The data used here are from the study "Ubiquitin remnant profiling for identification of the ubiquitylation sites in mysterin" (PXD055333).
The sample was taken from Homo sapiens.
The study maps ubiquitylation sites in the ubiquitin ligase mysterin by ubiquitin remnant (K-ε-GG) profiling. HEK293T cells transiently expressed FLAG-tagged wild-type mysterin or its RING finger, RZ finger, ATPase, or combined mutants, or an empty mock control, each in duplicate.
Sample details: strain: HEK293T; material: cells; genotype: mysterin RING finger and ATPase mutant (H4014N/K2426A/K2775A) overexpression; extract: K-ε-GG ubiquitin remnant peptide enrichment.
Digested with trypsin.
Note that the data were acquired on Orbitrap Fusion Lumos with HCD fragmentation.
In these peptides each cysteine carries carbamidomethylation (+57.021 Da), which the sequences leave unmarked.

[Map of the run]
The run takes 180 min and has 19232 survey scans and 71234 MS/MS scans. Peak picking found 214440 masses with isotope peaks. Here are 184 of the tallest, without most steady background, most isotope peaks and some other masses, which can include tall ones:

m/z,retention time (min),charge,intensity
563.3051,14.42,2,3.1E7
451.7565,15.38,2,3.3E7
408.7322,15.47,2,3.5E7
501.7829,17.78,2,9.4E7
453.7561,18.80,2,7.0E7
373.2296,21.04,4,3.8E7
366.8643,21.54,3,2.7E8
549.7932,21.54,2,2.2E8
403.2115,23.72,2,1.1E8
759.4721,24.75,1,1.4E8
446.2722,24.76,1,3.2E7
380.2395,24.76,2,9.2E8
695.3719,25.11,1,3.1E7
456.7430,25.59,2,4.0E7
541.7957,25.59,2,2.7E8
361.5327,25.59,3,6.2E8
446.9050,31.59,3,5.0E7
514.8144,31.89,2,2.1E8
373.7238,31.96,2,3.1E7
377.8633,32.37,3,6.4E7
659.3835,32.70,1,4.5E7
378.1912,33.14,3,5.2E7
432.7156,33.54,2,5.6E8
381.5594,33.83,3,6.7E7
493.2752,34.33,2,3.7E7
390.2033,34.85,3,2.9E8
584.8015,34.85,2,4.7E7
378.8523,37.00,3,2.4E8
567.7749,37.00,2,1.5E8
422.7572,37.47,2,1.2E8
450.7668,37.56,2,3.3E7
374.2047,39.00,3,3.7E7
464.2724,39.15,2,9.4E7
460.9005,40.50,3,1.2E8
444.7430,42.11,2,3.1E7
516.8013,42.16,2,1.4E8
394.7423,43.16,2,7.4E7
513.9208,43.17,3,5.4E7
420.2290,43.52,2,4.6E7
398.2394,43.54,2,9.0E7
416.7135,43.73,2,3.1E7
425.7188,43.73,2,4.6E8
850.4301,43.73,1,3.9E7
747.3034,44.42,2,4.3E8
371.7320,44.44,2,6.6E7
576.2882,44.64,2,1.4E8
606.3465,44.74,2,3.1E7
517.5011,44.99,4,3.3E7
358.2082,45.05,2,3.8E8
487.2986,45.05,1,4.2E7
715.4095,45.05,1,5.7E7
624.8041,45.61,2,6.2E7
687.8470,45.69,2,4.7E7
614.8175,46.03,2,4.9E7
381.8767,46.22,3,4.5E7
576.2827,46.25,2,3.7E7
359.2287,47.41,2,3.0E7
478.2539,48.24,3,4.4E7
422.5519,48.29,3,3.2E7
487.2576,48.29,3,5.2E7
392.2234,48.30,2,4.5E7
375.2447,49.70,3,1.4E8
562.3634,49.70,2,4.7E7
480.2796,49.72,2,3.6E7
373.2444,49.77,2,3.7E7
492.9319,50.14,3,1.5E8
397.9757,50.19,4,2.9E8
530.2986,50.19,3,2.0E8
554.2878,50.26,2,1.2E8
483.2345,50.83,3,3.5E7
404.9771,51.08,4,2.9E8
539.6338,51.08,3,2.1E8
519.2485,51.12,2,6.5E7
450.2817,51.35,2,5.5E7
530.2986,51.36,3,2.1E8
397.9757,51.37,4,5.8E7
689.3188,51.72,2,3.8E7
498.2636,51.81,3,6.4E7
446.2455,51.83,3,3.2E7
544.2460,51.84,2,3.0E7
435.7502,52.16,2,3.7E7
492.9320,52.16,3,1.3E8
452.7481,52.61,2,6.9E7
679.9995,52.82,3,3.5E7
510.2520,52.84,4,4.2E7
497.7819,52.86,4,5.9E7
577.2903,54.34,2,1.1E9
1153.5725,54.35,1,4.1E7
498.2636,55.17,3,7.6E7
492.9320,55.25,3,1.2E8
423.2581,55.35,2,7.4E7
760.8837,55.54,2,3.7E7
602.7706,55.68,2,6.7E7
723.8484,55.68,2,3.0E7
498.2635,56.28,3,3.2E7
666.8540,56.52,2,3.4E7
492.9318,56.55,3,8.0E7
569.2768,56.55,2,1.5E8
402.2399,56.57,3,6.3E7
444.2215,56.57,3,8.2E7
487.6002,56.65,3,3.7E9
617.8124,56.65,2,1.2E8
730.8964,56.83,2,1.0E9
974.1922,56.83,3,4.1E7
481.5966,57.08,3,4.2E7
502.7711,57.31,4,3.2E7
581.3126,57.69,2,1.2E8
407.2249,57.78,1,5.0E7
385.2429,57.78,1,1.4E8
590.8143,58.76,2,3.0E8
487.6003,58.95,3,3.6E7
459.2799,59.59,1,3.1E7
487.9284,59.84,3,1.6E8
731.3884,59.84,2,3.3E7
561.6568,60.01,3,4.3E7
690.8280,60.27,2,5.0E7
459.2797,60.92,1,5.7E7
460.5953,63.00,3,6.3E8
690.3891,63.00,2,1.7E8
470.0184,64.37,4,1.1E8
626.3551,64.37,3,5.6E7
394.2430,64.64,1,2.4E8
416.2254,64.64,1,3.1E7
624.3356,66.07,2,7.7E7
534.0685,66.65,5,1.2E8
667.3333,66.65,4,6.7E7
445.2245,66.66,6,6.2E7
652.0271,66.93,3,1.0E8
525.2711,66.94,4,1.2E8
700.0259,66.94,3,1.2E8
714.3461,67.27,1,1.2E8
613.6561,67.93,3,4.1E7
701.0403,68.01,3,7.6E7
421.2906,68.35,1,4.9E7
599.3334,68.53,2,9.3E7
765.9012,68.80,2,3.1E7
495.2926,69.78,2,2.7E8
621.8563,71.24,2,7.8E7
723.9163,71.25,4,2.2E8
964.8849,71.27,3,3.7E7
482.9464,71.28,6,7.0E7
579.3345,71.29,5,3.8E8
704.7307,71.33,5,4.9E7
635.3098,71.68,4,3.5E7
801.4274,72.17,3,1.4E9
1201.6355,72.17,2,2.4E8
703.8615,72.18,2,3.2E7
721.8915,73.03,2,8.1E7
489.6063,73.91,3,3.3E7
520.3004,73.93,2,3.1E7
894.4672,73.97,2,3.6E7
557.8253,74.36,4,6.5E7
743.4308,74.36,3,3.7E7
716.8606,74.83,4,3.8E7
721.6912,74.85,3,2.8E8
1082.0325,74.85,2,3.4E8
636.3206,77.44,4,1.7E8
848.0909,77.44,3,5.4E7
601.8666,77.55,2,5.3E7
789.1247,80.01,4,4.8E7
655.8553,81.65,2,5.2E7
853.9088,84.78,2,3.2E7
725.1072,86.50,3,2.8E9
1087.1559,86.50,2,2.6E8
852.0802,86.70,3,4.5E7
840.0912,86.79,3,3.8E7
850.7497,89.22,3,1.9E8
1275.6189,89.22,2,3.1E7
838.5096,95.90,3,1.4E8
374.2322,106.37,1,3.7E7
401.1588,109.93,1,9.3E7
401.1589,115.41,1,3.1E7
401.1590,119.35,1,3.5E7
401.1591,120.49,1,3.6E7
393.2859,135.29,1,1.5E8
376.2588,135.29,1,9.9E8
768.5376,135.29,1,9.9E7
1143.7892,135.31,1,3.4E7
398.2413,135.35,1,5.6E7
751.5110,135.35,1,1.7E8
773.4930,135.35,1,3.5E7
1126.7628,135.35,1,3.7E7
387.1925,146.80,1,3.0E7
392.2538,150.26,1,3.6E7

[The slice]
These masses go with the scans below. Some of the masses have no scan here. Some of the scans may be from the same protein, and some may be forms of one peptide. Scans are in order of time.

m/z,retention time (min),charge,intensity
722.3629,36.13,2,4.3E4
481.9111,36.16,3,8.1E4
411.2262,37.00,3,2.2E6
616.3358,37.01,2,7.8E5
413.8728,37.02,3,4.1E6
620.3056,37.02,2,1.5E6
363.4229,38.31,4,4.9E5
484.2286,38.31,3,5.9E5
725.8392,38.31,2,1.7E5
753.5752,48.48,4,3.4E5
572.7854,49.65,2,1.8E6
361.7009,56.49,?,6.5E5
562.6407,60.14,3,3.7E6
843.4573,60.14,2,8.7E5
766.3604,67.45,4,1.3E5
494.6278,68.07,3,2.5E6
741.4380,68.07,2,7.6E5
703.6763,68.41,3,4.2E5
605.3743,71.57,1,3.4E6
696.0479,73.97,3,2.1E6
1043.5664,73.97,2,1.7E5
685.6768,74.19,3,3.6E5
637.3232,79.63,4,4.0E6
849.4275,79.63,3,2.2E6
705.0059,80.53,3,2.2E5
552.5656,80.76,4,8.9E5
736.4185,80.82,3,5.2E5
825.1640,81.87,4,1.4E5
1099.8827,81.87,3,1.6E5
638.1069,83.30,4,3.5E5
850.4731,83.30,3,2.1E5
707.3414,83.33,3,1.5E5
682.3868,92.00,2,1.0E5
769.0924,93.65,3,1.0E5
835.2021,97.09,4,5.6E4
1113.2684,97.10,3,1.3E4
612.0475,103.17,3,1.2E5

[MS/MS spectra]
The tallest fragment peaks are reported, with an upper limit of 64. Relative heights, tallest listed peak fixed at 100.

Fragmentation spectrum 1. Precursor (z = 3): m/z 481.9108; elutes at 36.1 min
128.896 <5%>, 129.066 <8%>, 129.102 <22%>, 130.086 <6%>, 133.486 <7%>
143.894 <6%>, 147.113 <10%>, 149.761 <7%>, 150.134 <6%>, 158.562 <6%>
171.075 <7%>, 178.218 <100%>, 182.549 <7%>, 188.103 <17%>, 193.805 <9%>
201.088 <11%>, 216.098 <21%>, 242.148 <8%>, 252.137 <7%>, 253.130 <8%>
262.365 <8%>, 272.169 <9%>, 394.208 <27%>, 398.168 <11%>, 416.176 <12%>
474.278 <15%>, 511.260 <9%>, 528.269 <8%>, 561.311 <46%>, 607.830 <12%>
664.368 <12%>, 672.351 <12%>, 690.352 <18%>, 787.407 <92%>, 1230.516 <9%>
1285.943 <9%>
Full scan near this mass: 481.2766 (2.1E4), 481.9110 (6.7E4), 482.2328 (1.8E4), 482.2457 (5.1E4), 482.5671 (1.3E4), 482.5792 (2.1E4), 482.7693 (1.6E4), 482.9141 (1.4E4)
Peptide: NTAELQPESGK(+114.04)R
Certainty: very strong, 99%
Protein: Protein phosphatase 1G (PPM1G, O15355)
Annotated peaks:
| m/z | ion |
|---|---|
| 474.278 | y3 |
| 561.311 | y4 |
| 690.352 | y5 |
| 787.407 | y6 |
| 394.208 | y6^2 |
| 216.098 | b2 |
| 416.176 | b4 |
| 672.351 | y5-18 |
| 398.168 | b4-18 |
| 188.103 | a2 |
| 201.088 | int. AE |
| 242.148 | int. LQ |

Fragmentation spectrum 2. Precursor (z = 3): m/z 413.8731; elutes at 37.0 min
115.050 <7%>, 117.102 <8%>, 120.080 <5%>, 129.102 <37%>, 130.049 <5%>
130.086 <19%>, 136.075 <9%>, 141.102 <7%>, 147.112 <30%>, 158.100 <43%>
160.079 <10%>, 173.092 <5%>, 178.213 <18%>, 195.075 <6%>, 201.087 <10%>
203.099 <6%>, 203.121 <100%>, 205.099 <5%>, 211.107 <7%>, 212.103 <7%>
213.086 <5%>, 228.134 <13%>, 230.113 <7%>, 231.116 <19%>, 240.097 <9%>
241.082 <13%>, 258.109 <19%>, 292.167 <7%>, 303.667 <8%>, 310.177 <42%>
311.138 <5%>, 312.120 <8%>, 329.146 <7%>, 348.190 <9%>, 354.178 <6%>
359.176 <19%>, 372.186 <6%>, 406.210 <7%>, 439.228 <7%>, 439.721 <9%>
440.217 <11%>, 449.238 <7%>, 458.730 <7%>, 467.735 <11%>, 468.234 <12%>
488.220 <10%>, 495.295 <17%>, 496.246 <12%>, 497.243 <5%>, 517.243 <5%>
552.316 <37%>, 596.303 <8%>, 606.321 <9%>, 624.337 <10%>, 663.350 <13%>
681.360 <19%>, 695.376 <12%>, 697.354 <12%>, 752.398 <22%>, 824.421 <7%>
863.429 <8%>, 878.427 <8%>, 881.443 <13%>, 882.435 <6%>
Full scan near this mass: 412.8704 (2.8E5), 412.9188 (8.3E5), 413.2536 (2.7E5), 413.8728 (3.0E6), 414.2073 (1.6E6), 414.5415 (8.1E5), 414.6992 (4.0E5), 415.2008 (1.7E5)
Peptide: MVQEAEK(+114.04)YK
Certainty: very strong, 99%
Protein: Heat shock 70 kDa protein 1A (HSPA1A, P0DMV8) (or a close relative)
Annotated peaks:
| m/z | ion |
|---|---|
| 147.112 | y1 |
| 310.177 | y2 |
| 552.316 | y3 |
| 681.360 | y4 |
| 752.398 | y5 |
| 881.443 | y6 |
| 231.116 | b2 |
| 359.176 | b3 |
| 488.220 | b4 |
| 129.102 | y1-18 |
| 130.086 | y1-17 |
| 292.167 | y2-18 |
| 663.350 | y4-18 |
| 863.429 | y6-18 |
| 496.246 | y7-18^2 |
| 203.121 | a2 |
| 173.092 | int. EA-28 |
| 201.087 | int. EA |
| 228.134 | int. VQ |
| 230.113 | int. QE-28 |
| 240.097 | int. QE-18 |
| 258.109 | int. QE |
| 311.138 | int. QEA-18 |
| 329.146 | int. QEA |
| 354.178 | int. EK(+114.04)-18 |
| 372.186 | int. EK(+114.04) |
| 406.210 | int. K(+114.04)Y |
| 136.075 | imm. Y |

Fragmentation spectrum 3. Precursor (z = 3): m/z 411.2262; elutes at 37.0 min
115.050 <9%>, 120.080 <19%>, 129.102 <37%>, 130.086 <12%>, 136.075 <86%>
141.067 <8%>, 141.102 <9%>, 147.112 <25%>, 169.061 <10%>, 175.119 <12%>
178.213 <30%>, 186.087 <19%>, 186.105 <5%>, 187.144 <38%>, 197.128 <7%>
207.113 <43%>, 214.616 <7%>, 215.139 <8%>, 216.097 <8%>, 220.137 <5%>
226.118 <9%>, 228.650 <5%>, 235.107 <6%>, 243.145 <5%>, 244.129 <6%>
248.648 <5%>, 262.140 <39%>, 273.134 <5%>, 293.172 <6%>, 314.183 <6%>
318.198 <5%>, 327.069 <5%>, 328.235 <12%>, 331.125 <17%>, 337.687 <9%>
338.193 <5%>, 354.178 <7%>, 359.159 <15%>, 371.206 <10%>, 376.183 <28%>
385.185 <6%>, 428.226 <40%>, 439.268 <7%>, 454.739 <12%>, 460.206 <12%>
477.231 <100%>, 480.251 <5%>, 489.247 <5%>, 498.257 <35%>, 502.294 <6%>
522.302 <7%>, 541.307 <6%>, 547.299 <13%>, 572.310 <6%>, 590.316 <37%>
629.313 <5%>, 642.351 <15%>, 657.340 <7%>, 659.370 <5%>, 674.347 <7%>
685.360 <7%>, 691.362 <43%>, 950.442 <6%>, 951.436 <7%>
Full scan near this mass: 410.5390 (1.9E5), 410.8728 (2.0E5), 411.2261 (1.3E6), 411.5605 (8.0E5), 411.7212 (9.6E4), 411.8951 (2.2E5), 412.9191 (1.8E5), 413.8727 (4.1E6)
Peptide: ANK(+114.04)ITITNDK
Certainty: very strong, 99%
Protein: Heat shock 70 kDa protein 1A (HSPA1A, P0DMV8) (or a close relative)
Annotated peaks:
| m/z | ion |
|---|---|
| 147.112 | y1 |
| 262.140 | y2 |
| 376.183 | y3 |
| 477.231 | y4 |
| 590.316 | y5 |
| 691.362 | y6 |
| 186.087 | b2 |
| 428.226 | b3 |
| 214.616 | b3^2 |
| 541.307 | b4 |
| 642.351 | b5 |
| 129.102 | y1-18 |
| 130.086 | y1-17 |
| 244.129 | y2-18 |
| 359.159 | y3-17 |
| 460.206 | y4-17 |
| 572.310 | y5-18 |
| 169.061 | b2-17 |
| 187.144 | int. IT-28 |
| 197.128 | int. IT-18 |
| 215.139 | int. IT |
| 216.097 | int. TN |
| 331.125 | int. TND |

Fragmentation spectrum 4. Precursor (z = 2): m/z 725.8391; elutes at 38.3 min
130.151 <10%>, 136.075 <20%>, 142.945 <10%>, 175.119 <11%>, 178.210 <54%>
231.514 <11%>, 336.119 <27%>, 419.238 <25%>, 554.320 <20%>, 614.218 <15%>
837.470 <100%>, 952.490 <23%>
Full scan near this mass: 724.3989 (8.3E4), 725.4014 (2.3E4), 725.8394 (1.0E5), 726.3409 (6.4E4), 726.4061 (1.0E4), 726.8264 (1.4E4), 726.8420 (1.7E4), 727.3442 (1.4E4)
Peptide: YGDYDPSVHK(+114.04)R
Certainty: very strong, 99%
Protein: Merlin (NF2, P35240)
Annotated peaks:
| m/z | ion |
|---|---|
| 175.119 | y1 |
| 554.320 | y3 |
| 837.470 | y6 |
| 419.238 | y6^2 |
| 952.490 | y7 |
| 336.119 | b3 |
| 136.075 | imm. Y |

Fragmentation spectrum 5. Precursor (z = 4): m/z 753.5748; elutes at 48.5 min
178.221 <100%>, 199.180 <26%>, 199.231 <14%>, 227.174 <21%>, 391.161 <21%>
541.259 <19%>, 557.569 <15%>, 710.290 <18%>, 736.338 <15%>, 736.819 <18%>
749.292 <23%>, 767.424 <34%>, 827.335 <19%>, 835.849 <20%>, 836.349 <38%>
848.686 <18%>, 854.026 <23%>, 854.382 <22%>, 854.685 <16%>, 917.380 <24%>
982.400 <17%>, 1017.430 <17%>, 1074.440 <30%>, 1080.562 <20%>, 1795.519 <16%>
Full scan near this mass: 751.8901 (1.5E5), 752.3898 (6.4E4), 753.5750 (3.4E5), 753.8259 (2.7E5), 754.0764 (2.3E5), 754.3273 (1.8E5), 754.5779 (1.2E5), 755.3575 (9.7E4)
Peptide: no confident match

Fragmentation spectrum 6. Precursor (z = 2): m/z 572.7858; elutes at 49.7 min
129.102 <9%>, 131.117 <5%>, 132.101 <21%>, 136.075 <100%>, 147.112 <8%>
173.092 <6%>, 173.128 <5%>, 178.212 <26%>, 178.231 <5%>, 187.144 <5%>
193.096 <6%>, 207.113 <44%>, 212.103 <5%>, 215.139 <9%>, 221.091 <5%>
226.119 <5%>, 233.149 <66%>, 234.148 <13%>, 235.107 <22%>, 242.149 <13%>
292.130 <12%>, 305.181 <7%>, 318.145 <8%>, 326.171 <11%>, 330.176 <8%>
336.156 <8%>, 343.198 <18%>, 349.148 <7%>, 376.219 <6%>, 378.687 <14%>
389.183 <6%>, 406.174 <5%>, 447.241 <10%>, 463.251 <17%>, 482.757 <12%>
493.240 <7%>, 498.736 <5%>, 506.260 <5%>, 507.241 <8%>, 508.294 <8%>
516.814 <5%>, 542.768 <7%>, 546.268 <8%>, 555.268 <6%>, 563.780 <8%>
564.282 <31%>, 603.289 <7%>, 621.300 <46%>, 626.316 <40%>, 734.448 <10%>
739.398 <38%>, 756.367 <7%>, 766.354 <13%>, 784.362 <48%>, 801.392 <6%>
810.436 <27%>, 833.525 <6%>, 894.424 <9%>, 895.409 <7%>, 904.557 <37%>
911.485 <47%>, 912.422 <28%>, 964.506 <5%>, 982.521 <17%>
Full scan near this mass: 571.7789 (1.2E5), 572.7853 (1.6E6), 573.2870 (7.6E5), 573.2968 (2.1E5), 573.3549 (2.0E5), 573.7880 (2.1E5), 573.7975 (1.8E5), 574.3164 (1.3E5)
Peptide: K(+114.04)SYAGYQTL
Certainty: very strong, 99%
Protein: Isoform LAMP-2B of Lysosome-associated membrane glycoprotein 2 (LAMP2, P13473-2)
Annotated peaks:
| m/z | ion |
|---|---|
| 132.101 | y1 |
| 233.149 | y2 |
| 330.176 | b2 |
| 493.240 | b3 |
| 564.282 | b4 |
| 621.300 | b5 |
| 784.362 | b6 |
| 912.422 | b7 |
| 507.241 | b8^2 |
| 215.139 | y2-18 |
| 343.198 | y3-18 |
| 506.260 | y4-18 |
| 546.268 | b4-18 |
| 603.289 | b5-18 |
| 766.354 | b6-18 |
| 756.367 | a6 |
| 563.780 | prec-18^2 |
| 193.096 | int. GY-28 |
| 221.091 | int. GY |
| 292.130 | int. YQ |
| 349.148 | int. GYQ |
| 136.075 | imm. Y |
Likely interfering peptide: YATALYSAASK, 2+, precursor 573.30. Ions: y1 147.112, b2 235.107, y3 305.181, b3 336.156, y4 376.219, y5 463.251, y6 626.316, y7 739.398, y8 810.436, y9 911.485, y10 982.521

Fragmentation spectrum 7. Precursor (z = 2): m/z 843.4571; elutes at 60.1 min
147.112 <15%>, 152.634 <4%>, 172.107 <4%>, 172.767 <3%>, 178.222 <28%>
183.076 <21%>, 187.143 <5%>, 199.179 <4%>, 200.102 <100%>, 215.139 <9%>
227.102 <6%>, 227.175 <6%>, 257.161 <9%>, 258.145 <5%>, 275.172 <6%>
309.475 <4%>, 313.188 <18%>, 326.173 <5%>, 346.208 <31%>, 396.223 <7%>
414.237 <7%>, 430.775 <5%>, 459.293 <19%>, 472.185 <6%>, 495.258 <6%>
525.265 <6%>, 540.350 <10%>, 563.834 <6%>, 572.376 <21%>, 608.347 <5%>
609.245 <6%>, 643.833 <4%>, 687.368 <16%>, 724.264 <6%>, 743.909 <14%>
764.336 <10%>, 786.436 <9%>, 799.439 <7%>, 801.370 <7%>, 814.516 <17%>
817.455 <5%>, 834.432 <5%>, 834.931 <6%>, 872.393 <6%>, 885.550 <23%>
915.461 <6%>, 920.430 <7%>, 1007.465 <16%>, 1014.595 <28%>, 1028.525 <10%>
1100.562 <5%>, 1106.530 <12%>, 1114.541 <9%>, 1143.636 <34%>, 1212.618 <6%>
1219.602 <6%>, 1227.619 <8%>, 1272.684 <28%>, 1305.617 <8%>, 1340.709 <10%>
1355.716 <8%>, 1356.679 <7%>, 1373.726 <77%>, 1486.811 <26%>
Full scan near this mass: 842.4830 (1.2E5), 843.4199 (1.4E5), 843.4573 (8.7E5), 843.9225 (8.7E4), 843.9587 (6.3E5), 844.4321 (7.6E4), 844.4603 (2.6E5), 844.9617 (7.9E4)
Peptide: AQITEEEAK(+114.04)LLAQK
Certainty: very strong, 99%
Protein: Merlin (NF2, P35240)
Annotated peaks:
| m/z | ion |
|---|---|
| 147.112 | y1 |
| 275.172 | y2 |
| 346.208 | y3 |
| 459.293 | y4 |
| 572.376 | y5 |
| 814.516 | y6 |
| 885.550 | y7 |
| 1014.595 | y8 |
| 1143.636 | y9 |
| 1272.684 | y10 |
| 1373.726 | y11 |
| 687.368 | y11^2 |
| 1486.811 | y12 |
| 743.909 | y12^2 |
| 200.102 | b2 |
| 313.188 | b3 |
| 414.237 | b4 |
| 801.370 | b7 |
| 872.393 | b8 |
| 1114.541 | b9 |
| 1227.619 | b10 |
| 1340.709 | b11 |
| 257.161 | y2-18 |
| 258.145 | y2-17 |
| 1355.716 | y11-18 |
| 183.076 | b2-17 |
| 396.223 | b4-18 |
| 525.265 | b5-18 |
| 172.107 | a2 |
| 187.143 | int. IT-28 |
| 199.179 | int. LL-28 |
| 215.139 | int. IT |
| 227.175 | int. LL |
| 540.350 | int. AK(+114.04)LL |

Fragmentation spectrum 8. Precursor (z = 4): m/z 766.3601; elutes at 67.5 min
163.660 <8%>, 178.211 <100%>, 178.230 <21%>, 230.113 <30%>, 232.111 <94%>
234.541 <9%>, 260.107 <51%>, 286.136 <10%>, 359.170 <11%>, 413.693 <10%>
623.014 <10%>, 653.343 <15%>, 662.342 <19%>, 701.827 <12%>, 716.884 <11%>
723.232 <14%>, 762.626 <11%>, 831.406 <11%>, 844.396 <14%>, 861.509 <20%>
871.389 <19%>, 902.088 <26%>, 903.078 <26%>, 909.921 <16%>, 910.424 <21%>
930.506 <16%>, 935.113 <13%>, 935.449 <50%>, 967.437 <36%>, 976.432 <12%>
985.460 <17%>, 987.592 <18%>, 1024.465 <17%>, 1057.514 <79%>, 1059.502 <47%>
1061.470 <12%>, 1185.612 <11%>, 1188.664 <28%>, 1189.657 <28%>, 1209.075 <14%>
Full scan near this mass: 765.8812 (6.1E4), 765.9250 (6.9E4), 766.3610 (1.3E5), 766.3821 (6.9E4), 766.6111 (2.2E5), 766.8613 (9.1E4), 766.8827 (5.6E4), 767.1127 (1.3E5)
Peptide: CVVSEAGK(+114.04)ALDMSYDHKPEDEVELAR
Certainty: strong, 90%
Protein: Protein phosphatase 1G (PPM1G, O15355)
Annotated peaks:
| m/z | ion |
|---|---|
| 1057.514 | y9 |
| 1185.612 | y10 |
| 844.396 | y14^2 |
| 909.921 | y15^2 |
| 967.437 | y16^2 |
| 1059.502 | y18^2 |
| 1209.075 | y20^2 |
| 902.088 | y23^3 |
| 935.113 | y24^3 |
| 260.107 | b2 |
| 359.170 | b3 |
| 232.111 | a2 |
| 910.424 | y15^2 iso1 |

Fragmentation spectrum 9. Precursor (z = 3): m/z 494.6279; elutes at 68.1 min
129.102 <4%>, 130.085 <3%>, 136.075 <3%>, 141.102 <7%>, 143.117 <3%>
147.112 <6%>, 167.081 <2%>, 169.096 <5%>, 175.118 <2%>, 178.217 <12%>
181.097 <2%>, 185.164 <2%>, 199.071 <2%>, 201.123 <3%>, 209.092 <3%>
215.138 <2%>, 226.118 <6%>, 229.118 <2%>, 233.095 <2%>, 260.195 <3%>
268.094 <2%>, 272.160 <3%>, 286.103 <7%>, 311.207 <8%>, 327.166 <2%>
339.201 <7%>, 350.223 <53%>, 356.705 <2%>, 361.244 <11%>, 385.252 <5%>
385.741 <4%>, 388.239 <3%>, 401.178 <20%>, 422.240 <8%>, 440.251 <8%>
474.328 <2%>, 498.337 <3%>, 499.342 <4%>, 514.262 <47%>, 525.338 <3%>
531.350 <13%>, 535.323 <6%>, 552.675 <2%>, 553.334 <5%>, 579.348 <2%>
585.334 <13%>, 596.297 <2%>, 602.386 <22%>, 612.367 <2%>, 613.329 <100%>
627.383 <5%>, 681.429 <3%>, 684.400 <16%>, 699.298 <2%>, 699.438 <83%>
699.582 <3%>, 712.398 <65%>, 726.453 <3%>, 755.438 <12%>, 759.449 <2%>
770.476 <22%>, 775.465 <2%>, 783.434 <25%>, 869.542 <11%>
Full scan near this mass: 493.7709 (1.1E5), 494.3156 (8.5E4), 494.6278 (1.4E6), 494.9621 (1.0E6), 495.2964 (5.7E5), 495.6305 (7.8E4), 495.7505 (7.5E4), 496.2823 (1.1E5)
Peptide: REDLVVAPAGITLK
Certainty: very strong, 99%
Protein: Inosine-5'-monophosphate dehydrogenase 2 (IMPDH2, P12268)
Annotated peaks:
| m/z | ion |
|---|---|
| 147.112 | y1 |
| 260.195 | y2 |
| 361.244 | y3 |
| 474.328 | y4 |
| 531.350 | y5 |
| 602.386 | y6 |
| 699.438 | y7 |
| 350.223 | y7^2 |
| 770.476 | y8 |
| 385.741 | y8^2 |
| 869.542 | y9 |
| 401.178 | b3 |
| 514.262 | b4 |
| 613.329 | b5 |
| 712.398 | b6 |
| 356.705 | b6^2 |
| 783.434 | b7 |
| 129.102 | y1-18 |
| 130.085 | y1-17 |
| 681.429 | y7-18 |
| 596.297 | b5-17 |
| 585.334 | a5 |
| 684.400 | a6 |
| 755.438 | a7 |
| 141.102 | int. AP-28 |
| 169.096 | int. AP |
| 201.123 | int. DL-28 |
| 215.138 | int. IT |
| 226.118 | int. PAG |
| 229.118 | int. DL |
| 272.160 | int. GIT |
| 339.201 | int. VAPA |
| 440.251 | int. PAGIT |
| 553.334 | int. PAGITL |

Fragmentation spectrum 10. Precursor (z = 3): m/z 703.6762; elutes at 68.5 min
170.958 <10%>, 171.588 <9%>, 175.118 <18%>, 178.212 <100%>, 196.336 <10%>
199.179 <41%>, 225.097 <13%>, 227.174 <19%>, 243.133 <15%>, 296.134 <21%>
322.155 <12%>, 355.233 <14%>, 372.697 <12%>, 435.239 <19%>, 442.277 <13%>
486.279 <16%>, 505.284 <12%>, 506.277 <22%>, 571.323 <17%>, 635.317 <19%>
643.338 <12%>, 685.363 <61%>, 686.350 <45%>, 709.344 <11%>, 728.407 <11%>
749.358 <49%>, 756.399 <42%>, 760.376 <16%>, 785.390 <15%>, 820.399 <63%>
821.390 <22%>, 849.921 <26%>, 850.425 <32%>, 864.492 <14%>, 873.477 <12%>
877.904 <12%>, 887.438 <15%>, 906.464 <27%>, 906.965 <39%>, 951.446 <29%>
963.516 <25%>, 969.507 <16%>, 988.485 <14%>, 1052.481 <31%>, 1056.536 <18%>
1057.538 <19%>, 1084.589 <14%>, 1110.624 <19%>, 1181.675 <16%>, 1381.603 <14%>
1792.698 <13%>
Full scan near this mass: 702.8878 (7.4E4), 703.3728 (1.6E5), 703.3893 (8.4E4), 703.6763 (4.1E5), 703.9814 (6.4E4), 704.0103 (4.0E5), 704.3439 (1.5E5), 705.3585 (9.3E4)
Peptide: LLQMK(+114.04)EEATMANEALM(+15.99)R
Certainty: very strong, 99%
Protein: Merlin (NF2, P35240)
Annotated peaks:
| m/z | ion |
|---|---|
| 175.118 | y1 |
| 322.155 | y2 |
| 435.239 | y3 |
| 506.277 | y4 |
| 635.317 | y5 |
| 749.358 | y6 |
| 820.399 | y7 |
| 951.446 | y8 |
| 1052.481 | y9 |
| 1381.603 | y12 |
| 877.904 | y14^2 |
| 227.174 | b2 |
| 355.233 | b3 |
| 486.279 | b4 |
| 728.407 | b5 |
| 1057.538 | b8 |
| 442.277 | y4-64 |
| 571.323 | y5-64 |
| 685.363 | y6-64 |
| 756.399 | y7-64 |
| 887.438 | y8-64 |
| 988.485 | y9-64 |
| 199.179 | a2 |

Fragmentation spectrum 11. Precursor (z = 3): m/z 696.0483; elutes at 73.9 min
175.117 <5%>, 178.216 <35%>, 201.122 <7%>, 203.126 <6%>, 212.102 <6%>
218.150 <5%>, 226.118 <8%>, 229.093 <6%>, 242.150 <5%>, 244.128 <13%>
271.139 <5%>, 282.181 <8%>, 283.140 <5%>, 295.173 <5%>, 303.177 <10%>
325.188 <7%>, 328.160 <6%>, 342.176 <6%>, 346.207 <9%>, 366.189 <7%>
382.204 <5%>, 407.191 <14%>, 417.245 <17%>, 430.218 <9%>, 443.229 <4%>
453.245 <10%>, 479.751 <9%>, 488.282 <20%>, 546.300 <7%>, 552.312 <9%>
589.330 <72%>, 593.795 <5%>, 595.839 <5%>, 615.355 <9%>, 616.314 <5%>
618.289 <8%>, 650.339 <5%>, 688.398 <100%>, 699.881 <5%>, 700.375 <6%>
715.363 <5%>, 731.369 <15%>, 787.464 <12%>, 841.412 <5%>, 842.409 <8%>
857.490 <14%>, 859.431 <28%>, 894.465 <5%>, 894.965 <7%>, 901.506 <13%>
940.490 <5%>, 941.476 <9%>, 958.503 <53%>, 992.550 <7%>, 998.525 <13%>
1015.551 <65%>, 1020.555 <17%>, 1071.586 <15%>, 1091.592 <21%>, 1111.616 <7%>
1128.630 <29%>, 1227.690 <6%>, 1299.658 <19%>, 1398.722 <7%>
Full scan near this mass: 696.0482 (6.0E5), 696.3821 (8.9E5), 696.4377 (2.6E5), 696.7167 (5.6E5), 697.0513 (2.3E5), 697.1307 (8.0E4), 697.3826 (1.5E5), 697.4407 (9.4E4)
Peptide: DKYPNLQVIGGNVVTAAQAK
Certainty: very strong, 99%
Protein: Inosine-5'-monophosphate dehydrogenase 2 (IMPDH2, P12268)
Annotated peaks:
| m/z | ion |
|---|---|
| 218.150 | y2 |
| 346.207 | y3 |
| 417.245 | y4 |
| 488.282 | y5 |
| 589.330 | y6 |
| 688.398 | y7 |
| 787.464 | y8 |
| 901.506 | y9 |
| 1015.551 | y11 |
| 1128.630 | y12 |
| 1227.690 | y13 |
| 244.128 | b2 |
| 407.191 | b3 |
| 618.289 | b5 |
| 731.369 | b6 |
| 366.189 | b6^2 |
| 859.431 | b7 |
| 430.218 | b7^2 |
| 958.503 | b8 |
| 479.751 | b8^2 |
| 1071.586 | b9 |
| 1299.658 | b12 |
| 650.339 | b12^2 |
| 1398.722 | b13 |
| 201.122 | y2-17 |
| 998.525 | y11-17 |
| 1111.616 | y12-17 |
| 226.118 | b2-18 |
| 841.412 | b7-18 |
| 842.409 | b7-17 |
| 940.490 | b8-18 |
| 941.476 | b8-17 |
| 212.102 | int. PN |
| 229.093 | int. GGN |
| 242.150 | int. LQ |
| 271.139 | int. GNV |
| 325.188 | int. PNL |
| 328.160 | int. GGNV |
| 342.176 | int. IGGN |
| 453.245 | int. PNLQ |
| 552.312 | int. PNLQV |

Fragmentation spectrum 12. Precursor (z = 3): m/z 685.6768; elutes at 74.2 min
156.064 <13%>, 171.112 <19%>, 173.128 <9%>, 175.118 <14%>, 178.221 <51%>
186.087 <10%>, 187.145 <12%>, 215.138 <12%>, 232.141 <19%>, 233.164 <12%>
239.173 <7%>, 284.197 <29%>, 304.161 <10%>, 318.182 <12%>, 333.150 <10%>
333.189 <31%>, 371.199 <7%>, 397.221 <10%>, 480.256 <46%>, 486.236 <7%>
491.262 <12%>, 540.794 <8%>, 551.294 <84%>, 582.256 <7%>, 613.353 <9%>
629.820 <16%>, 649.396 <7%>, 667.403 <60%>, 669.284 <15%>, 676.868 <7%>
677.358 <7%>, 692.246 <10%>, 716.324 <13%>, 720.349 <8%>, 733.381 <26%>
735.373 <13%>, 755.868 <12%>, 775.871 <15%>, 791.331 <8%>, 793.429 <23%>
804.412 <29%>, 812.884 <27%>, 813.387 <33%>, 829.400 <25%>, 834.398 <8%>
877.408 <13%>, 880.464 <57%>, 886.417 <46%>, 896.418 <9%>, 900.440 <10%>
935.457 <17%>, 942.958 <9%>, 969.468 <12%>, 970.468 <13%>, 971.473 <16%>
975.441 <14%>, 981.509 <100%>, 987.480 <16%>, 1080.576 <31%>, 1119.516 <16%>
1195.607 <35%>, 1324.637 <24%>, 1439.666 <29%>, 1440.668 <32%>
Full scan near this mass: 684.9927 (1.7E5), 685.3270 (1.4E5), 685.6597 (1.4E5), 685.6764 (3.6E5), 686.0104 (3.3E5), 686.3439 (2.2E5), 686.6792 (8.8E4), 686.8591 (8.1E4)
Peptide: IGIFGQDEDVTSK(+114.04)AFTGR
Certainty: very strong, 99%
Protein: Sarcoplasmic/endoplasmic reticulum calcium ATPase 2 (ATP2A2, P16615)
Annotated peaks:
| m/z | ion |
|---|---|
| 175.118 | y1 |
| 232.141 | y2 |
| 333.189 | y3 |
| 480.256 | y4 |
| 551.294 | y5 |
| 793.429 | y6 |
| 397.221 | y6^2 |
| 880.464 | y7 |
| 981.509 | y8 |
| 491.262 | y8^2 |
| 1080.576 | y9 |
| 540.794 | y9^2 |
| 1195.607 | y10 |
| 1324.637 | y11 |
| 1439.666 | y12 |
| 720.349 | y12^2 |
| 812.884 | y14^2 |
| 886.417 | y15^2 |
| 942.958 | y16^2 |
| 971.473 | y17^2 |
| 171.112 | b2 |
| 284.197 | b3 |
| 975.441 | b9 |
| 877.408 | y15-18^2 |
| 186.087 | int. GQ |
| 318.182 | int. GIF |
| 813.387 | y14^2 iso1 |
| 1440.668 | y12 iso1 |

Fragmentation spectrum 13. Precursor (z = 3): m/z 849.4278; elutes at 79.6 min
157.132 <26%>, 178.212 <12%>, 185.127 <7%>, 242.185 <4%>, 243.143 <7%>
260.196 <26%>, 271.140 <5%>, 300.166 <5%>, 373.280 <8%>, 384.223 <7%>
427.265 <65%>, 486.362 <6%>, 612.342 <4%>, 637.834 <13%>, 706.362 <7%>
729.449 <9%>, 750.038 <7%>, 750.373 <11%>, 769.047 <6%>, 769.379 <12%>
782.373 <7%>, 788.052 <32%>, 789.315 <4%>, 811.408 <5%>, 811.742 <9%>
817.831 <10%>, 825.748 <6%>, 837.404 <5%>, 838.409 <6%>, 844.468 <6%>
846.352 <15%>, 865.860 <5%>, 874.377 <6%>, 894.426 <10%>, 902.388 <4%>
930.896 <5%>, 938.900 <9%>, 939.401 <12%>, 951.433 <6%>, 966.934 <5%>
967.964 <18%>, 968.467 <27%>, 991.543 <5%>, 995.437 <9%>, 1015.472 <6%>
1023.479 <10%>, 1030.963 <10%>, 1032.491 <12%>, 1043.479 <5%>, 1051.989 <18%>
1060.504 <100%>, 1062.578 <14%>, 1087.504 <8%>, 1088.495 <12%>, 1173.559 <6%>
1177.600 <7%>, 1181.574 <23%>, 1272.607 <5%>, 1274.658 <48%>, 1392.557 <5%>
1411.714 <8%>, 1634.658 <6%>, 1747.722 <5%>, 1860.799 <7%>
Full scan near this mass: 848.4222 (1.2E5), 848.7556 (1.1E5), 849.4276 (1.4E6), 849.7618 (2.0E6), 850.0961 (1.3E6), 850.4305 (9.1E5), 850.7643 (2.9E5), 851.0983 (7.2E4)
Peptide: ALK(+114.04)GQFNFDHPDAFDNELILK
Certainty: very strong, 99%
Protein: Uridine-cytidine kinase 2 (UCK2, Q9BZX2)
Annotated peaks:
| m/z | ion |
|---|---|
| 260.196 | y2 |
| 373.280 | y3 |
| 486.362 | y4 |
| 729.449 | y6 |
| 844.468 | y7 |
| 991.543 | y8 |
| 1062.578 | y9 |
| 1177.600 | y10 |
| 1274.658 | y11 |
| 637.834 | y11^2 |
| 1411.714 | y12 |
| 706.362 | y12^2 |
| 837.404 | y14^2 |
| 894.426 | y15^2 |
| 967.964 | y16^2 |
| 1060.504 | y18^2 |
| 1181.574 | y19^2 |
| 788.052 | y19^3 |
| 825.748 | y20^3 |
| 185.127 | b2 |
| 427.265 | b3 |
| 612.342 | b5 |
| 1272.607 | b10 |
| 1030.963 | b17^2 |
| 1087.504 | b18^2 |
| 242.185 | y2-18 |
| 1023.479 | y17-17^2 |
| 1051.989 | y18-17^2 |
| 157.132 | a2 |
| 300.166 | int. K(+114.04)G |
| 968.467 | y16^2 iso1 |

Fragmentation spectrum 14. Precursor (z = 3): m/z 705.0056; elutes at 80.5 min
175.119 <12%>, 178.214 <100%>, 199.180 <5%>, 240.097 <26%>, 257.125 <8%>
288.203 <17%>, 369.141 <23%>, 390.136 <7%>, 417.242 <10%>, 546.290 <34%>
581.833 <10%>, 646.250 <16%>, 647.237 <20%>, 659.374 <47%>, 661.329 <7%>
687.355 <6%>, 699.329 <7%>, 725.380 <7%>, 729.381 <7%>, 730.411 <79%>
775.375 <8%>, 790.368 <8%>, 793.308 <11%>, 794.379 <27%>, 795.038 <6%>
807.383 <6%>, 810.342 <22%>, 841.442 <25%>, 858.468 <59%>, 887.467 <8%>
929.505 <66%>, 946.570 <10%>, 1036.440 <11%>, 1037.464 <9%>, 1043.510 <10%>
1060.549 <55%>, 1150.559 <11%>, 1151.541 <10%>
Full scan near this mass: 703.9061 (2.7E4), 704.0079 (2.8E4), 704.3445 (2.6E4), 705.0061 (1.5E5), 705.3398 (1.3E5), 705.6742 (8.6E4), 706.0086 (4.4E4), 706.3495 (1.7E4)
Peptide: QQEYDFK(+114.04)MAQALEELR
Certainty: very strong, 99%
Protein: Lamin-B2 (LMNB2, Q03252)
Annotated peaks:
| m/z | ion |
|---|---|
| 175.119 | y1 |
| 288.203 | y2 |
| 417.242 | y3 |
| 546.290 | y4 |
| 659.374 | y5 |
| 730.411 | y6 |
| 858.468 | y7 |
| 929.505 | y8 |
| 1060.549 | y9 |
| 725.380 | y11^2 |
| 257.125 | b2 |
| 841.442 | y7-17 |
| 240.097 | b2-17 |
| 369.141 | b3-17 |
| 646.250 | b5-18 |
| 647.237 | b5-17 |
| 1036.440 | b7-17 |
| 699.329 | prec-17^3 |

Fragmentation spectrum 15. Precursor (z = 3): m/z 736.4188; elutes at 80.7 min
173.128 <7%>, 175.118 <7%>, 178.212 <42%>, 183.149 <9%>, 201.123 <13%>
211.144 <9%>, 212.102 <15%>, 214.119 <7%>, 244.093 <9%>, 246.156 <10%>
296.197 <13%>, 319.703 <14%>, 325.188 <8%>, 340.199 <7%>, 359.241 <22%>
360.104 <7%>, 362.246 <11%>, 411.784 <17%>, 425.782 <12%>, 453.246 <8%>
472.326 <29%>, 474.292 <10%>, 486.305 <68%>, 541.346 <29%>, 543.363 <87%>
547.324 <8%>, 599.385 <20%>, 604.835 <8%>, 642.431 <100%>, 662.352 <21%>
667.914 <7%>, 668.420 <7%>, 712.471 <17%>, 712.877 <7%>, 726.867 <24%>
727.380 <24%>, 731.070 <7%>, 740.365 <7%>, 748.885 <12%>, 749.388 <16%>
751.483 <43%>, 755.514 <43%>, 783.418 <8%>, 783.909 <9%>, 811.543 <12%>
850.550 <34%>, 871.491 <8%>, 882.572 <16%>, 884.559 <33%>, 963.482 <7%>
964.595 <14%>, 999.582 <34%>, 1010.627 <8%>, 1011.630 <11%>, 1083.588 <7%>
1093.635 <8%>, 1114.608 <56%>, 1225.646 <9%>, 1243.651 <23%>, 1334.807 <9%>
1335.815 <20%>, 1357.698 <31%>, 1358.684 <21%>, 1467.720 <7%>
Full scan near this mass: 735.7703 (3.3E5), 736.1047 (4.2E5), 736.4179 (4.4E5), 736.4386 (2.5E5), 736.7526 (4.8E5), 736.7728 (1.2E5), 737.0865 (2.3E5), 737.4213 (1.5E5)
Peptide: K(+114.04)GKLPIVNEDDELVAIIAR
Certainty: moderate, 65%
Alternatives: KGK(+114.04)LPIVNEDDELVAIIAR - very weak, 35%
Protein: Inosine-5'-monophosphate dehydrogenase 2 (IMPDH2, P12268)
Annotated peaks for the first candidate:
| m/z | ion |
|---|---|
| 175.118 | y1 |
| 246.156 | y2 |
| 359.241 | y3 |
| 472.326 | y4 |
| 543.363 | y5 |
| 642.431 | y6 |
| 755.514 | y7 |
| 884.559 | y8 |
| 999.582 | y9 |
| 1114.608 | y10 |
| 1243.651 | y11 |
| 1357.698 | y12 |
| 541.346 | b4 |
| 319.703 | b5^2 |
| 751.483 | b6 |
| 850.550 | b7 |
| 425.782 | b7^2 |
| 964.595 | b8 |
| 1093.635 | b9 |
| 547.324 | b9^2 |
| 604.835 | b10^2 |
| 662.352 | b11^2 |
| 726.867 | b12^2 |
| 783.418 | b13^2 |
| 1225.646 | y11-18 |
| 474.292 | b8-17^2 |
| 183.149 | int. LP-28 |
| 211.144 | int. LP |
| 214.119 | int. VN |
| 244.093 | int. NE |
| 360.104 | int. EDD |

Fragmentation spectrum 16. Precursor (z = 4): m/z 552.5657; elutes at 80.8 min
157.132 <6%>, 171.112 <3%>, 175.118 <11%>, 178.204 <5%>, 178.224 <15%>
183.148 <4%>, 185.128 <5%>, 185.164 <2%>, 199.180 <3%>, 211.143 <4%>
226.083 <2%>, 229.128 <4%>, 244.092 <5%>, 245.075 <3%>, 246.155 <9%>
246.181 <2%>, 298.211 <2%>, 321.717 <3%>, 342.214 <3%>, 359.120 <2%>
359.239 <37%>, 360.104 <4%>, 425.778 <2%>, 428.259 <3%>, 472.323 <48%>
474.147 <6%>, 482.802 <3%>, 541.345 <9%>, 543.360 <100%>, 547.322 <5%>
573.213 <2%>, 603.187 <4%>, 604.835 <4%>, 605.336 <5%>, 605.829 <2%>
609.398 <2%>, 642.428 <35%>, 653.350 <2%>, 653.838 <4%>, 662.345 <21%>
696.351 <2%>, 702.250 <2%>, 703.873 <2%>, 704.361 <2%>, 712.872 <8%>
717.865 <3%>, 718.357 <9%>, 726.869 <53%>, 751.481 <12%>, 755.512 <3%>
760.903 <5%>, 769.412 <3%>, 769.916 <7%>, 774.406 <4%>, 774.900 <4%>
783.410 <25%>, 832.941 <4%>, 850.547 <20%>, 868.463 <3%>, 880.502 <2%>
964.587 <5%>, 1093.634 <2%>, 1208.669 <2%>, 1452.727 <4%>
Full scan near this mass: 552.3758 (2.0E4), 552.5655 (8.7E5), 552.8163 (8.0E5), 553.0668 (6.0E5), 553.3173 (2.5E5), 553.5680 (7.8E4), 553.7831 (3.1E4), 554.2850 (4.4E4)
Peptide: KGK(+114.04)LPIVNEDDELVAIIAR
Certainty: moderate, 70%
Alternatives: K(+114.04)GKLPIVNEDDELVAIIAR - very weak, 25%
Protein: Inosine-5'-monophosphate dehydrogenase 2 (IMPDH2, P12268)
Annotated peaks for the first candidate:
| m/z | ion |
|---|---|
| 175.118 | y1 |
| 246.155 | y2 |
| 359.239 | y3 |
| 472.323 | y4 |
| 543.360 | y5 |
| 642.428 | y6 |
| 321.717 | y6^2 |
| 755.512 | y7 |
| 428.259 | b3 |
| 541.345 | b4 |
| 751.481 | b6 |
| 850.547 | b7 |
| 425.778 | b7^2 |
| 964.587 | b8 |
| 482.802 | b8^2 |
| 1093.634 | b9 |
| 547.322 | b9^2 |
| 1208.669 | b10 |
| 604.835 | b10^2 |
| 662.345 | b11^2 |
| 1452.727 | b12 |
| 726.869 | b12^2 |
| 783.410 | b13^2 |
| 832.941 | b14^2 |
| 868.463 | b15^2 |
| 229.128 | y2-17 |
| 342.214 | y3-17 |
| 653.838 | b11-17^2 |
| 717.865 | b12-18^2 |
| 718.357 | b12-17^2 |
| 774.406 | b13-18^2 |
| 774.900 | b13-17^2 |
| 157.132 | int. AI-28 |
| 171.112 | int. VA |
| 183.148 | int. LP-28 |
| 185.128 | int. AI |
| 211.143 | int. LP |
| 226.083 | int. NE-18 |
| 244.092 | int. NE |
| 245.075 | int. ED |
| 298.211 | int. AII |
| 359.120 | int. NED |
| 360.104 | int. EDD |
| 474.147 | int. NEDD |
| 605.336 | b10^2 iso1 |

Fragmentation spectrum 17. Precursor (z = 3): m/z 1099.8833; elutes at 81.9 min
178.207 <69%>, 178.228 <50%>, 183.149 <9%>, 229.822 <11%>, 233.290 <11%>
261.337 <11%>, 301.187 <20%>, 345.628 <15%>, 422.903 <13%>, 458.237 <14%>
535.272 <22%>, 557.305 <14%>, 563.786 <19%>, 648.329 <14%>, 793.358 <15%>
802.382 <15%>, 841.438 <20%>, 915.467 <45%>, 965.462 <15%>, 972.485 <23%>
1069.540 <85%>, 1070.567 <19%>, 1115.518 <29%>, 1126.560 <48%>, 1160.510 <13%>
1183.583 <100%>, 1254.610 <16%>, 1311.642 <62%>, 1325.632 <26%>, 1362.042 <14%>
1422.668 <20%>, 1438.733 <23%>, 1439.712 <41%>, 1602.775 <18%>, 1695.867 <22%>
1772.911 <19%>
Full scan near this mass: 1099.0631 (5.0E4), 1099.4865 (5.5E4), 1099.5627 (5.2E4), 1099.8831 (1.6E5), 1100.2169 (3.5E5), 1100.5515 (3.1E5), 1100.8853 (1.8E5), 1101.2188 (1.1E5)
Peptide: K(+114.04)ELEQVCNPIISGLYQGAGGPGPGGFGAQGPK
Certainty: strong, 90%
Protein: Heat shock 70 kDa protein 1A (HSPA1A, P0DMV8)
Annotated peaks:
| m/z | ion |
|---|---|
| 301.187 | y3 |
| 557.305 | y6 |
| 915.467 | y10 |
| 458.237 | y10^2 |
| 972.485 | y11 |
| 1069.540 | y12 |
| 535.272 | y12^2 |
| 1126.560 | y13 |
| 563.786 | y13^2 |
| 1183.583 | y14 |
| 1254.610 | y15 |
| 1311.642 | y16 |
| 1439.712 | y17 |
| 1602.775 | y18 |
| 841.438 | b6 |
| 1115.518 | b8 |
| 1325.632 | b10 |
| 1438.733 | b11 |
| 1695.867 | b14 |
| 1422.668 | y17-17 |

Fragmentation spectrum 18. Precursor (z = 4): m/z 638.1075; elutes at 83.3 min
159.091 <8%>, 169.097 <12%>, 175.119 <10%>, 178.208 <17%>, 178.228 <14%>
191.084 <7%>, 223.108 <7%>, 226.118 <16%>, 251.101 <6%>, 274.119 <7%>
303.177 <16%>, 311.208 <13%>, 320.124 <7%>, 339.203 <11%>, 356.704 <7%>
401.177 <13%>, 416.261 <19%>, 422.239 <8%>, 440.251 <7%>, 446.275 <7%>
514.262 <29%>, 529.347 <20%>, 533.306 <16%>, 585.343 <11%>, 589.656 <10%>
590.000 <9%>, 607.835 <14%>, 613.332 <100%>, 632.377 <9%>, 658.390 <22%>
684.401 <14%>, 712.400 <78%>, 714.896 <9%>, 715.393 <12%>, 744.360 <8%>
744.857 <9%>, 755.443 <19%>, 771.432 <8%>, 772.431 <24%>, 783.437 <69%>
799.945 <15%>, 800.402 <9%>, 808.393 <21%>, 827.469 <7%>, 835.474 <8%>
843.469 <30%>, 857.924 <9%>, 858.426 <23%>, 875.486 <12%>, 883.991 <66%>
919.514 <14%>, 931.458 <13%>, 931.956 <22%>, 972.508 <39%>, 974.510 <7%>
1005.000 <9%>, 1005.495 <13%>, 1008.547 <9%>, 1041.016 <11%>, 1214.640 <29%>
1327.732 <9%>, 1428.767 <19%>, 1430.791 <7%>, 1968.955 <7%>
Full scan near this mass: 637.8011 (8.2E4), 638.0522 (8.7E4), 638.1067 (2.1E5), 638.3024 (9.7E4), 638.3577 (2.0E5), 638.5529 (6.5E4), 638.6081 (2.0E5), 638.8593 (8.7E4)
Against scan 9, the neutral mass is about 1067.54 Da heavier. Shared peaks include scan 9's b3, b4, b5, b6, b6^2 and b7. Shifted by that mass, divided by the ion's charge: scan 9's y1 to 1214.640 (y9 here), y2 to 1327.732 (y10 here), y3 to 1428.767 (y11 here), y7^2 to 883.991 (y15^2 here), y8^2 to 919.514 (y16^2 here).
Peptide: REDLVVAPAGITLK(+114.04)EANEILQR
Certainty: very strong, 99%
Protein: Inosine-5'-monophosphate dehydrogenase 2 (IMPDH2, P12268)
Annotated peaks:
| m/z | ion |
|---|---|
| 175.119 | y1 |
| 303.177 | y2 |
| 416.261 | y3 |
| 529.347 | y4 |
| 658.390 | y5 |
| 772.431 | y6 |
| 843.469 | y7 |
| 422.239 | y7^2 |
| 972.508 | y8 |
| 1214.640 | y9 |
| 607.835 | y9^2 |
| 1327.732 | y10 |
| 1428.767 | y11 |
| 714.896 | y11^2 |
| 771.432 | y12^2 |
| 799.945 | y13^2 |
| 835.474 | y14^2 |
| 883.991 | y15^2 |
| 589.656 | y15^3 |
| 919.514 | y16^2 |
| 401.177 | b3 |
| 514.262 | b4 |
| 613.332 | b5 |
| 712.400 | b6 |
| 356.704 | b6^2 |
| 783.437 | b7 |
| 1008.547 | b10 |
| 875.486 | y15-17^2 |
| 684.401 | a6 |
| 755.443 | a7 |
| 169.097 | int. AP |
| 226.118 | int. PAG |
| 339.203 | int. VAPA |
| 440.251 | int. PAGIT |
| 715.393 | y11^2 iso1 |

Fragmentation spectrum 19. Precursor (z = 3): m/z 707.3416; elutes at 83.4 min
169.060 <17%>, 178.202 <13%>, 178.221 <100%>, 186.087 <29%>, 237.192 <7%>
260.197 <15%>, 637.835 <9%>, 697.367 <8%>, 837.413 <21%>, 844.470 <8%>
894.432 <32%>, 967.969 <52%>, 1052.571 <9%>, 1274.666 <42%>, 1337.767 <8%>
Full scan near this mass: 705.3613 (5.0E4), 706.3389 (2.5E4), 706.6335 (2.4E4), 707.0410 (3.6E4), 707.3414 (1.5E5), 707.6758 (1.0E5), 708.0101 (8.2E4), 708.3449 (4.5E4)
Relative to scan 13, the neutral mass is about 426.26 Da lighter. Recurring here: that scan's y2, y7, y11, y11^2, y14^2, y15^2 and y16^2. Shifted by that mass: that scan's b5 to 186.087 (b2 here).
Peptide: GQFNFDHPDAFDNELILK
Certainty: strong, 90%
Protein: Uridine-cytidine kinase 2 (UCK2, Q9BZX2)
Annotated peaks:
| m/z | ion |
|---|---|
| 260.197 | y2 |
| 844.470 | y7 |
| 1274.666 | y11 |
| 637.835 | y11^2 |
| 837.413 | y14^2 |
| 894.432 | y15^2 |
| 967.969 | y16^2 |
| 186.087 | b2 |
| 697.367 | y12-18^2 |
| 169.060 | b2-17 |

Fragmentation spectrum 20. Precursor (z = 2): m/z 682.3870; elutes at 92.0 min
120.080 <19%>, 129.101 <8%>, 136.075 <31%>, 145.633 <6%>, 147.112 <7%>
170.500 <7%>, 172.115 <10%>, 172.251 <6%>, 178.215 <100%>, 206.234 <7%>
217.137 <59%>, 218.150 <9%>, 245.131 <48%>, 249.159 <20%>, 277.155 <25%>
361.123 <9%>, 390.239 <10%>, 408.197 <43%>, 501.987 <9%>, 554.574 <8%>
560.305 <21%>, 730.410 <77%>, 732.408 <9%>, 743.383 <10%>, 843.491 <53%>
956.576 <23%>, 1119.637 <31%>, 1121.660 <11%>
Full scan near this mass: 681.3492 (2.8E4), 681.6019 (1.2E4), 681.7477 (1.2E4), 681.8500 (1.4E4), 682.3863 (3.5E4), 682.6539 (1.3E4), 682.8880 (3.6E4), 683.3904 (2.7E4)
Peptide: MLYLIGLGLGDAK
Certainty: very strong, 99%
Protein: Diphthine methyl ester synthase (DPH5, Q9H2P9)
Annotated peaks:
| m/z | ion |
|---|---|
| 147.112 | y1 |
| 218.150 | y2 |
| 560.305 | y6 |
| 730.410 | y8 |
| 843.491 | y9 |
| 956.576 | y10 |
| 1119.637 | y11 |
| 245.131 | b2 |
| 408.197 | b3 |
| 129.101 | y1-18 |
| 217.137 | a2 |
| 249.159 | int. LY-28 |
| 277.155 | int. LY |
| 390.239 | int. LYL |
| 136.075 | imm. Y |

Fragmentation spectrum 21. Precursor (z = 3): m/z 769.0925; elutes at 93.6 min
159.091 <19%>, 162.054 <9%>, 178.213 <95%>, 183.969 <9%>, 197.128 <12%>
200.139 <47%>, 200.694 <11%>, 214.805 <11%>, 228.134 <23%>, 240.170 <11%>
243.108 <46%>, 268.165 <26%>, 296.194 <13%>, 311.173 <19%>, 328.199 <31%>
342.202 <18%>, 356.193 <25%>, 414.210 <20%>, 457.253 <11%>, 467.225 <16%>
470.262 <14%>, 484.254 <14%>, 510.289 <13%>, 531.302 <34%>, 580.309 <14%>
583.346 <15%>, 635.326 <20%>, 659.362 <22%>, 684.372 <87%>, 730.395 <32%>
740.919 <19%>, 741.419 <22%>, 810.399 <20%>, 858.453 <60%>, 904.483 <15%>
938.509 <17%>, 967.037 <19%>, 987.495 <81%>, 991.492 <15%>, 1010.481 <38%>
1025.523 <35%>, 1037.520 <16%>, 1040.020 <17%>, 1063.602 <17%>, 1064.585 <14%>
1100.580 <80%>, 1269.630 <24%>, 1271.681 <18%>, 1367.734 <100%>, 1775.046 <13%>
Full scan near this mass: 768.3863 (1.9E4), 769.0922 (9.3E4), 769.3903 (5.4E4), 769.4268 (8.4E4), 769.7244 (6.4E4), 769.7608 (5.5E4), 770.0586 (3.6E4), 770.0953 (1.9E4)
Peptide: GANIQLLDLPGIIEGAAQGK(+114.04)GR
Certainty: very strong, 99%
Protein: Developmentally-regulated GTP-binding protein 2 (DRG2, P55039)
Annotated peaks:
| m/z | ion |
|---|---|
| 531.302 | y4 |
| 659.362 | y5 |
| 730.395 | y6 |
| 858.453 | y8 |
| 987.495 | y9 |
| 1100.580 | y10 |
| 1367.734 | y13 |
| 684.372 | y13^2 |
| 740.919 | y14^2 |
| 243.108 | b3 |
| 356.193 | b4 |
| 484.254 | b5 |
| 457.253 | y3-17 |
| 967.037 | y18-17^2 |
| 467.225 | b5-17 |
| 580.309 | b6-17 |
| 328.199 | a4 |
| 200.139 | int. NI-28 |
| 228.134 | int. NI |
| 268.165 | int. LPG |
| 342.202 | int. LLD |
| 470.262 | int. QLLD |
| 510.289 | int. PGIIE |
| 741.419 | y14^2 iso1 |

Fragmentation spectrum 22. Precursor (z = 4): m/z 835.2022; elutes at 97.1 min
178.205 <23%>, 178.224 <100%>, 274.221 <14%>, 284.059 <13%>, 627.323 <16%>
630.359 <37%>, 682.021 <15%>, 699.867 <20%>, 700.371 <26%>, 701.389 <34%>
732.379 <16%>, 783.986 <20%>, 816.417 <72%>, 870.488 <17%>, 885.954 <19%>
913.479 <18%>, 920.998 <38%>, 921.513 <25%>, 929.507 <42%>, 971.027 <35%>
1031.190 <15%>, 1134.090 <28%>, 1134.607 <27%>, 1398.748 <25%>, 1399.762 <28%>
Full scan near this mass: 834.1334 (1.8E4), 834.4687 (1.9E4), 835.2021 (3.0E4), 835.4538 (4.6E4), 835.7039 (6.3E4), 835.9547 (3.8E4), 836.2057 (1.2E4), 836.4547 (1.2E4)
Peptide: DKYPNLQVIGGNVVTAAQAK(+114.04)NLIDAGVDALR
Certainty: strong, 85%
Alternatives: DK(+114.04)YPNLQVIGGNVVTAAQAKNLIDAGVDALR - very weak, 5%
Protein: Inosine-5'-monophosphate dehydrogenase 2 (IMPDH2, P12268)
Annotated peaks for the first candidate:
| m/z | ion |
|---|---|
| 630.359 | y6 |
| 701.389 | y7 |
| 816.417 | y8 |
| 929.507 | y9 |
| 870.488 | y16^2 |
| 920.998 | y17^2 |
| 1134.090 | y22^2 |
| 1398.748 | b13 |
| 699.867 | b13^2 |
| 700.371 | b13^2 iso1 |
| 1399.762 | b13 iso1 |

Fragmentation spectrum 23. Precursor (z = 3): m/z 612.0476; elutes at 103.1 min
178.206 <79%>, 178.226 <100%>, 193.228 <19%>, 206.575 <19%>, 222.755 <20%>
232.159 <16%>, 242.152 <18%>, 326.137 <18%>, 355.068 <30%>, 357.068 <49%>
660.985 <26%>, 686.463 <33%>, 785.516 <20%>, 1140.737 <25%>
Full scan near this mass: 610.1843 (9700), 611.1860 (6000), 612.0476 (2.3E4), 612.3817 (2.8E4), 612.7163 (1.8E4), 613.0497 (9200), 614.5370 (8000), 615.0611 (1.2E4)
Peptide: IQNPQILK(+114.04)VIATLLR
Certainty: strong, 90%
Protein: Lipopolysaccharide-responsive and beige-like anchor protein (LRBA, P50851)
Annotated peaks:
| m/z | ion |
|---|---|
| 686.463 | y6 |
| 785.516 | y7 |
| 1140.737 | y9 |
| 242.152 | b2 |

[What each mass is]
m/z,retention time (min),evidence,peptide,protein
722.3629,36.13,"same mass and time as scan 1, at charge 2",NTAELQPESGK(+114.04)R,PPM1G
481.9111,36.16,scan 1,NTAELQPESGK(+114.04)R,PPM1G
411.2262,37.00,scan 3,ANK(+114.04)ITITNDK,HSPA1A (or a close relative)
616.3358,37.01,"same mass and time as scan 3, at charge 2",ANK(+114.04)ITITNDK,HSPA1A (or a close relative)
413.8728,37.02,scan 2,MVQEAEK(+114.04)YK,HSPA1A (or a close relative)
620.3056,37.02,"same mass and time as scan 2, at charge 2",MVQEAEK(+114.04)YK,HSPA1A (or a close relative)
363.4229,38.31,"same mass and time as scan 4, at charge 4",YGDYDPSVHK(+114.04)R,NF2
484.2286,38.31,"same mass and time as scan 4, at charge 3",YGDYDPSVHK(+114.04)R,NF2
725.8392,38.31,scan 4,YGDYDPSVHK(+114.04)R,NF2
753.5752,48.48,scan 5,unlabelled,-
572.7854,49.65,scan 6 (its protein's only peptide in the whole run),K(+114.04)SYAGYQTL,LAMP2 (rests on one peptide)
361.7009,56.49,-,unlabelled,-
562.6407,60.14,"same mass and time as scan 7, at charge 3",AQITEEEAK(+114.04)LLAQK,NF2
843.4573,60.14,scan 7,AQITEEEAK(+114.04)LLAQK,NF2
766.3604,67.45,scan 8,CVVSEAGK(+114.04)ALDMSYDHKPEDEVELAR,PPM1G
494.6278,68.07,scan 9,REDLVVAPAGITLK,IMPDH2
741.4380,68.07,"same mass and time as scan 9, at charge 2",REDLVVAPAGITLK,IMPDH2
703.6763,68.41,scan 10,LLQMK(+114.04)EEATMANEALM(+15.99)R,NF2
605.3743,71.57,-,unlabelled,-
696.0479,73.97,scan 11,DKYPNLQVIGGNVVTAAQAK,IMPDH2
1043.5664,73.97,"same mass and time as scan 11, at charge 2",DKYPNLQVIGGNVVTAAQAK,IMPDH2
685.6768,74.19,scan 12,IGIFGQDEDVTSK(+114.04)AFTGR,ATP2A2
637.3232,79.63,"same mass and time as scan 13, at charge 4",ALK(+114.04)GQFNFDHPDAFDNELILK,UCK2
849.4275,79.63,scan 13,ALK(+114.04)GQFNFDHPDAFDNELILK,UCK2
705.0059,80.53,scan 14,QQEYDFK(+114.04)MAQALEELR,LMNB2
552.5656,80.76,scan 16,KGK(+114.04)LPIVNEDDELVAIIAR (site uncertain),IMPDH2
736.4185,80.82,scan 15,K(+114.04)GKLPIVNEDDELVAIIAR (site uncertain),IMPDH2
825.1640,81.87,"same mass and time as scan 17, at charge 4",K(+114.04)ELEQVCNPIISGLYQGAGGPGPGGFGAQGPK,HSPA1A
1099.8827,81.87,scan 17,K(+114.04)ELEQVCNPIISGLYQGAGGPGPGGFGAQGPK,HSPA1A
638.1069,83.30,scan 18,REDLVVAPAGITLK(+114.04)EANEILQR,IMPDH2
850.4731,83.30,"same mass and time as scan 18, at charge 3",REDLVVAPAGITLK(+114.04)EANEILQR,IMPDH2
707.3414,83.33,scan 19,GQFNFDHPDAFDNELILK,UCK2
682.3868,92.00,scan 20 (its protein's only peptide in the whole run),MLYLIGLGLGDAK,DPH5 (rests on one peptide)
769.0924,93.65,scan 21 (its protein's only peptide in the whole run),GANIQLLDLPGIIEGAAQGK(+114.04)GR,DRG2 (rests on one peptide)
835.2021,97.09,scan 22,DKYPNLQVIGGNVVTAAQAK(+114.04)NLIDAGVDALR (site uncertain),IMPDH2
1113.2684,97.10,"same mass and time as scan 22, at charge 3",DKYPNLQVIGGNVVTAAQAK(+114.04)NLIDAGVDALR (site uncertain),IMPDH2
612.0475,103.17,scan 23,IQNPQILK(+114.04)VIATLLR,LRBA

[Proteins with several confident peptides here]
- Scans 1 and 8: 2 peptides of Protein phosphatase 1G (PPM1G, O15355). These scans cover residues 351-376 and 509-520 of its 546 residues.
- Scans 2, 3 and 17: 3 peptides of Heat shock 70 kDa protein 1A (HSPA1A, P0DMV8). These scans cover residues 498-507, 518-526 and 597-628 of its 641 residues. 2 of the peptides could also come from a close relative.
- Scans 4, 7 and 10: 3 peptides of Merlin (NF2, P35240). These scans cover residues 150-160, 360-376 and 388-401 of its 595 residues.
- Scans 9, 11, 15, 16, 18 and 22: 5 peptides of Inosine-5'-monophosphate dehydrogenase 2 (IMPDH2, P12268). These scans cover residues 182-203, 206-224 and 292-322 of its 514 residues.
- Scans 13 and 19: 2 peptides of Uridine-cytidine kinase 2 (UCK2, Q9BZX2). These scans cover residues 76-96 of its 261 residues.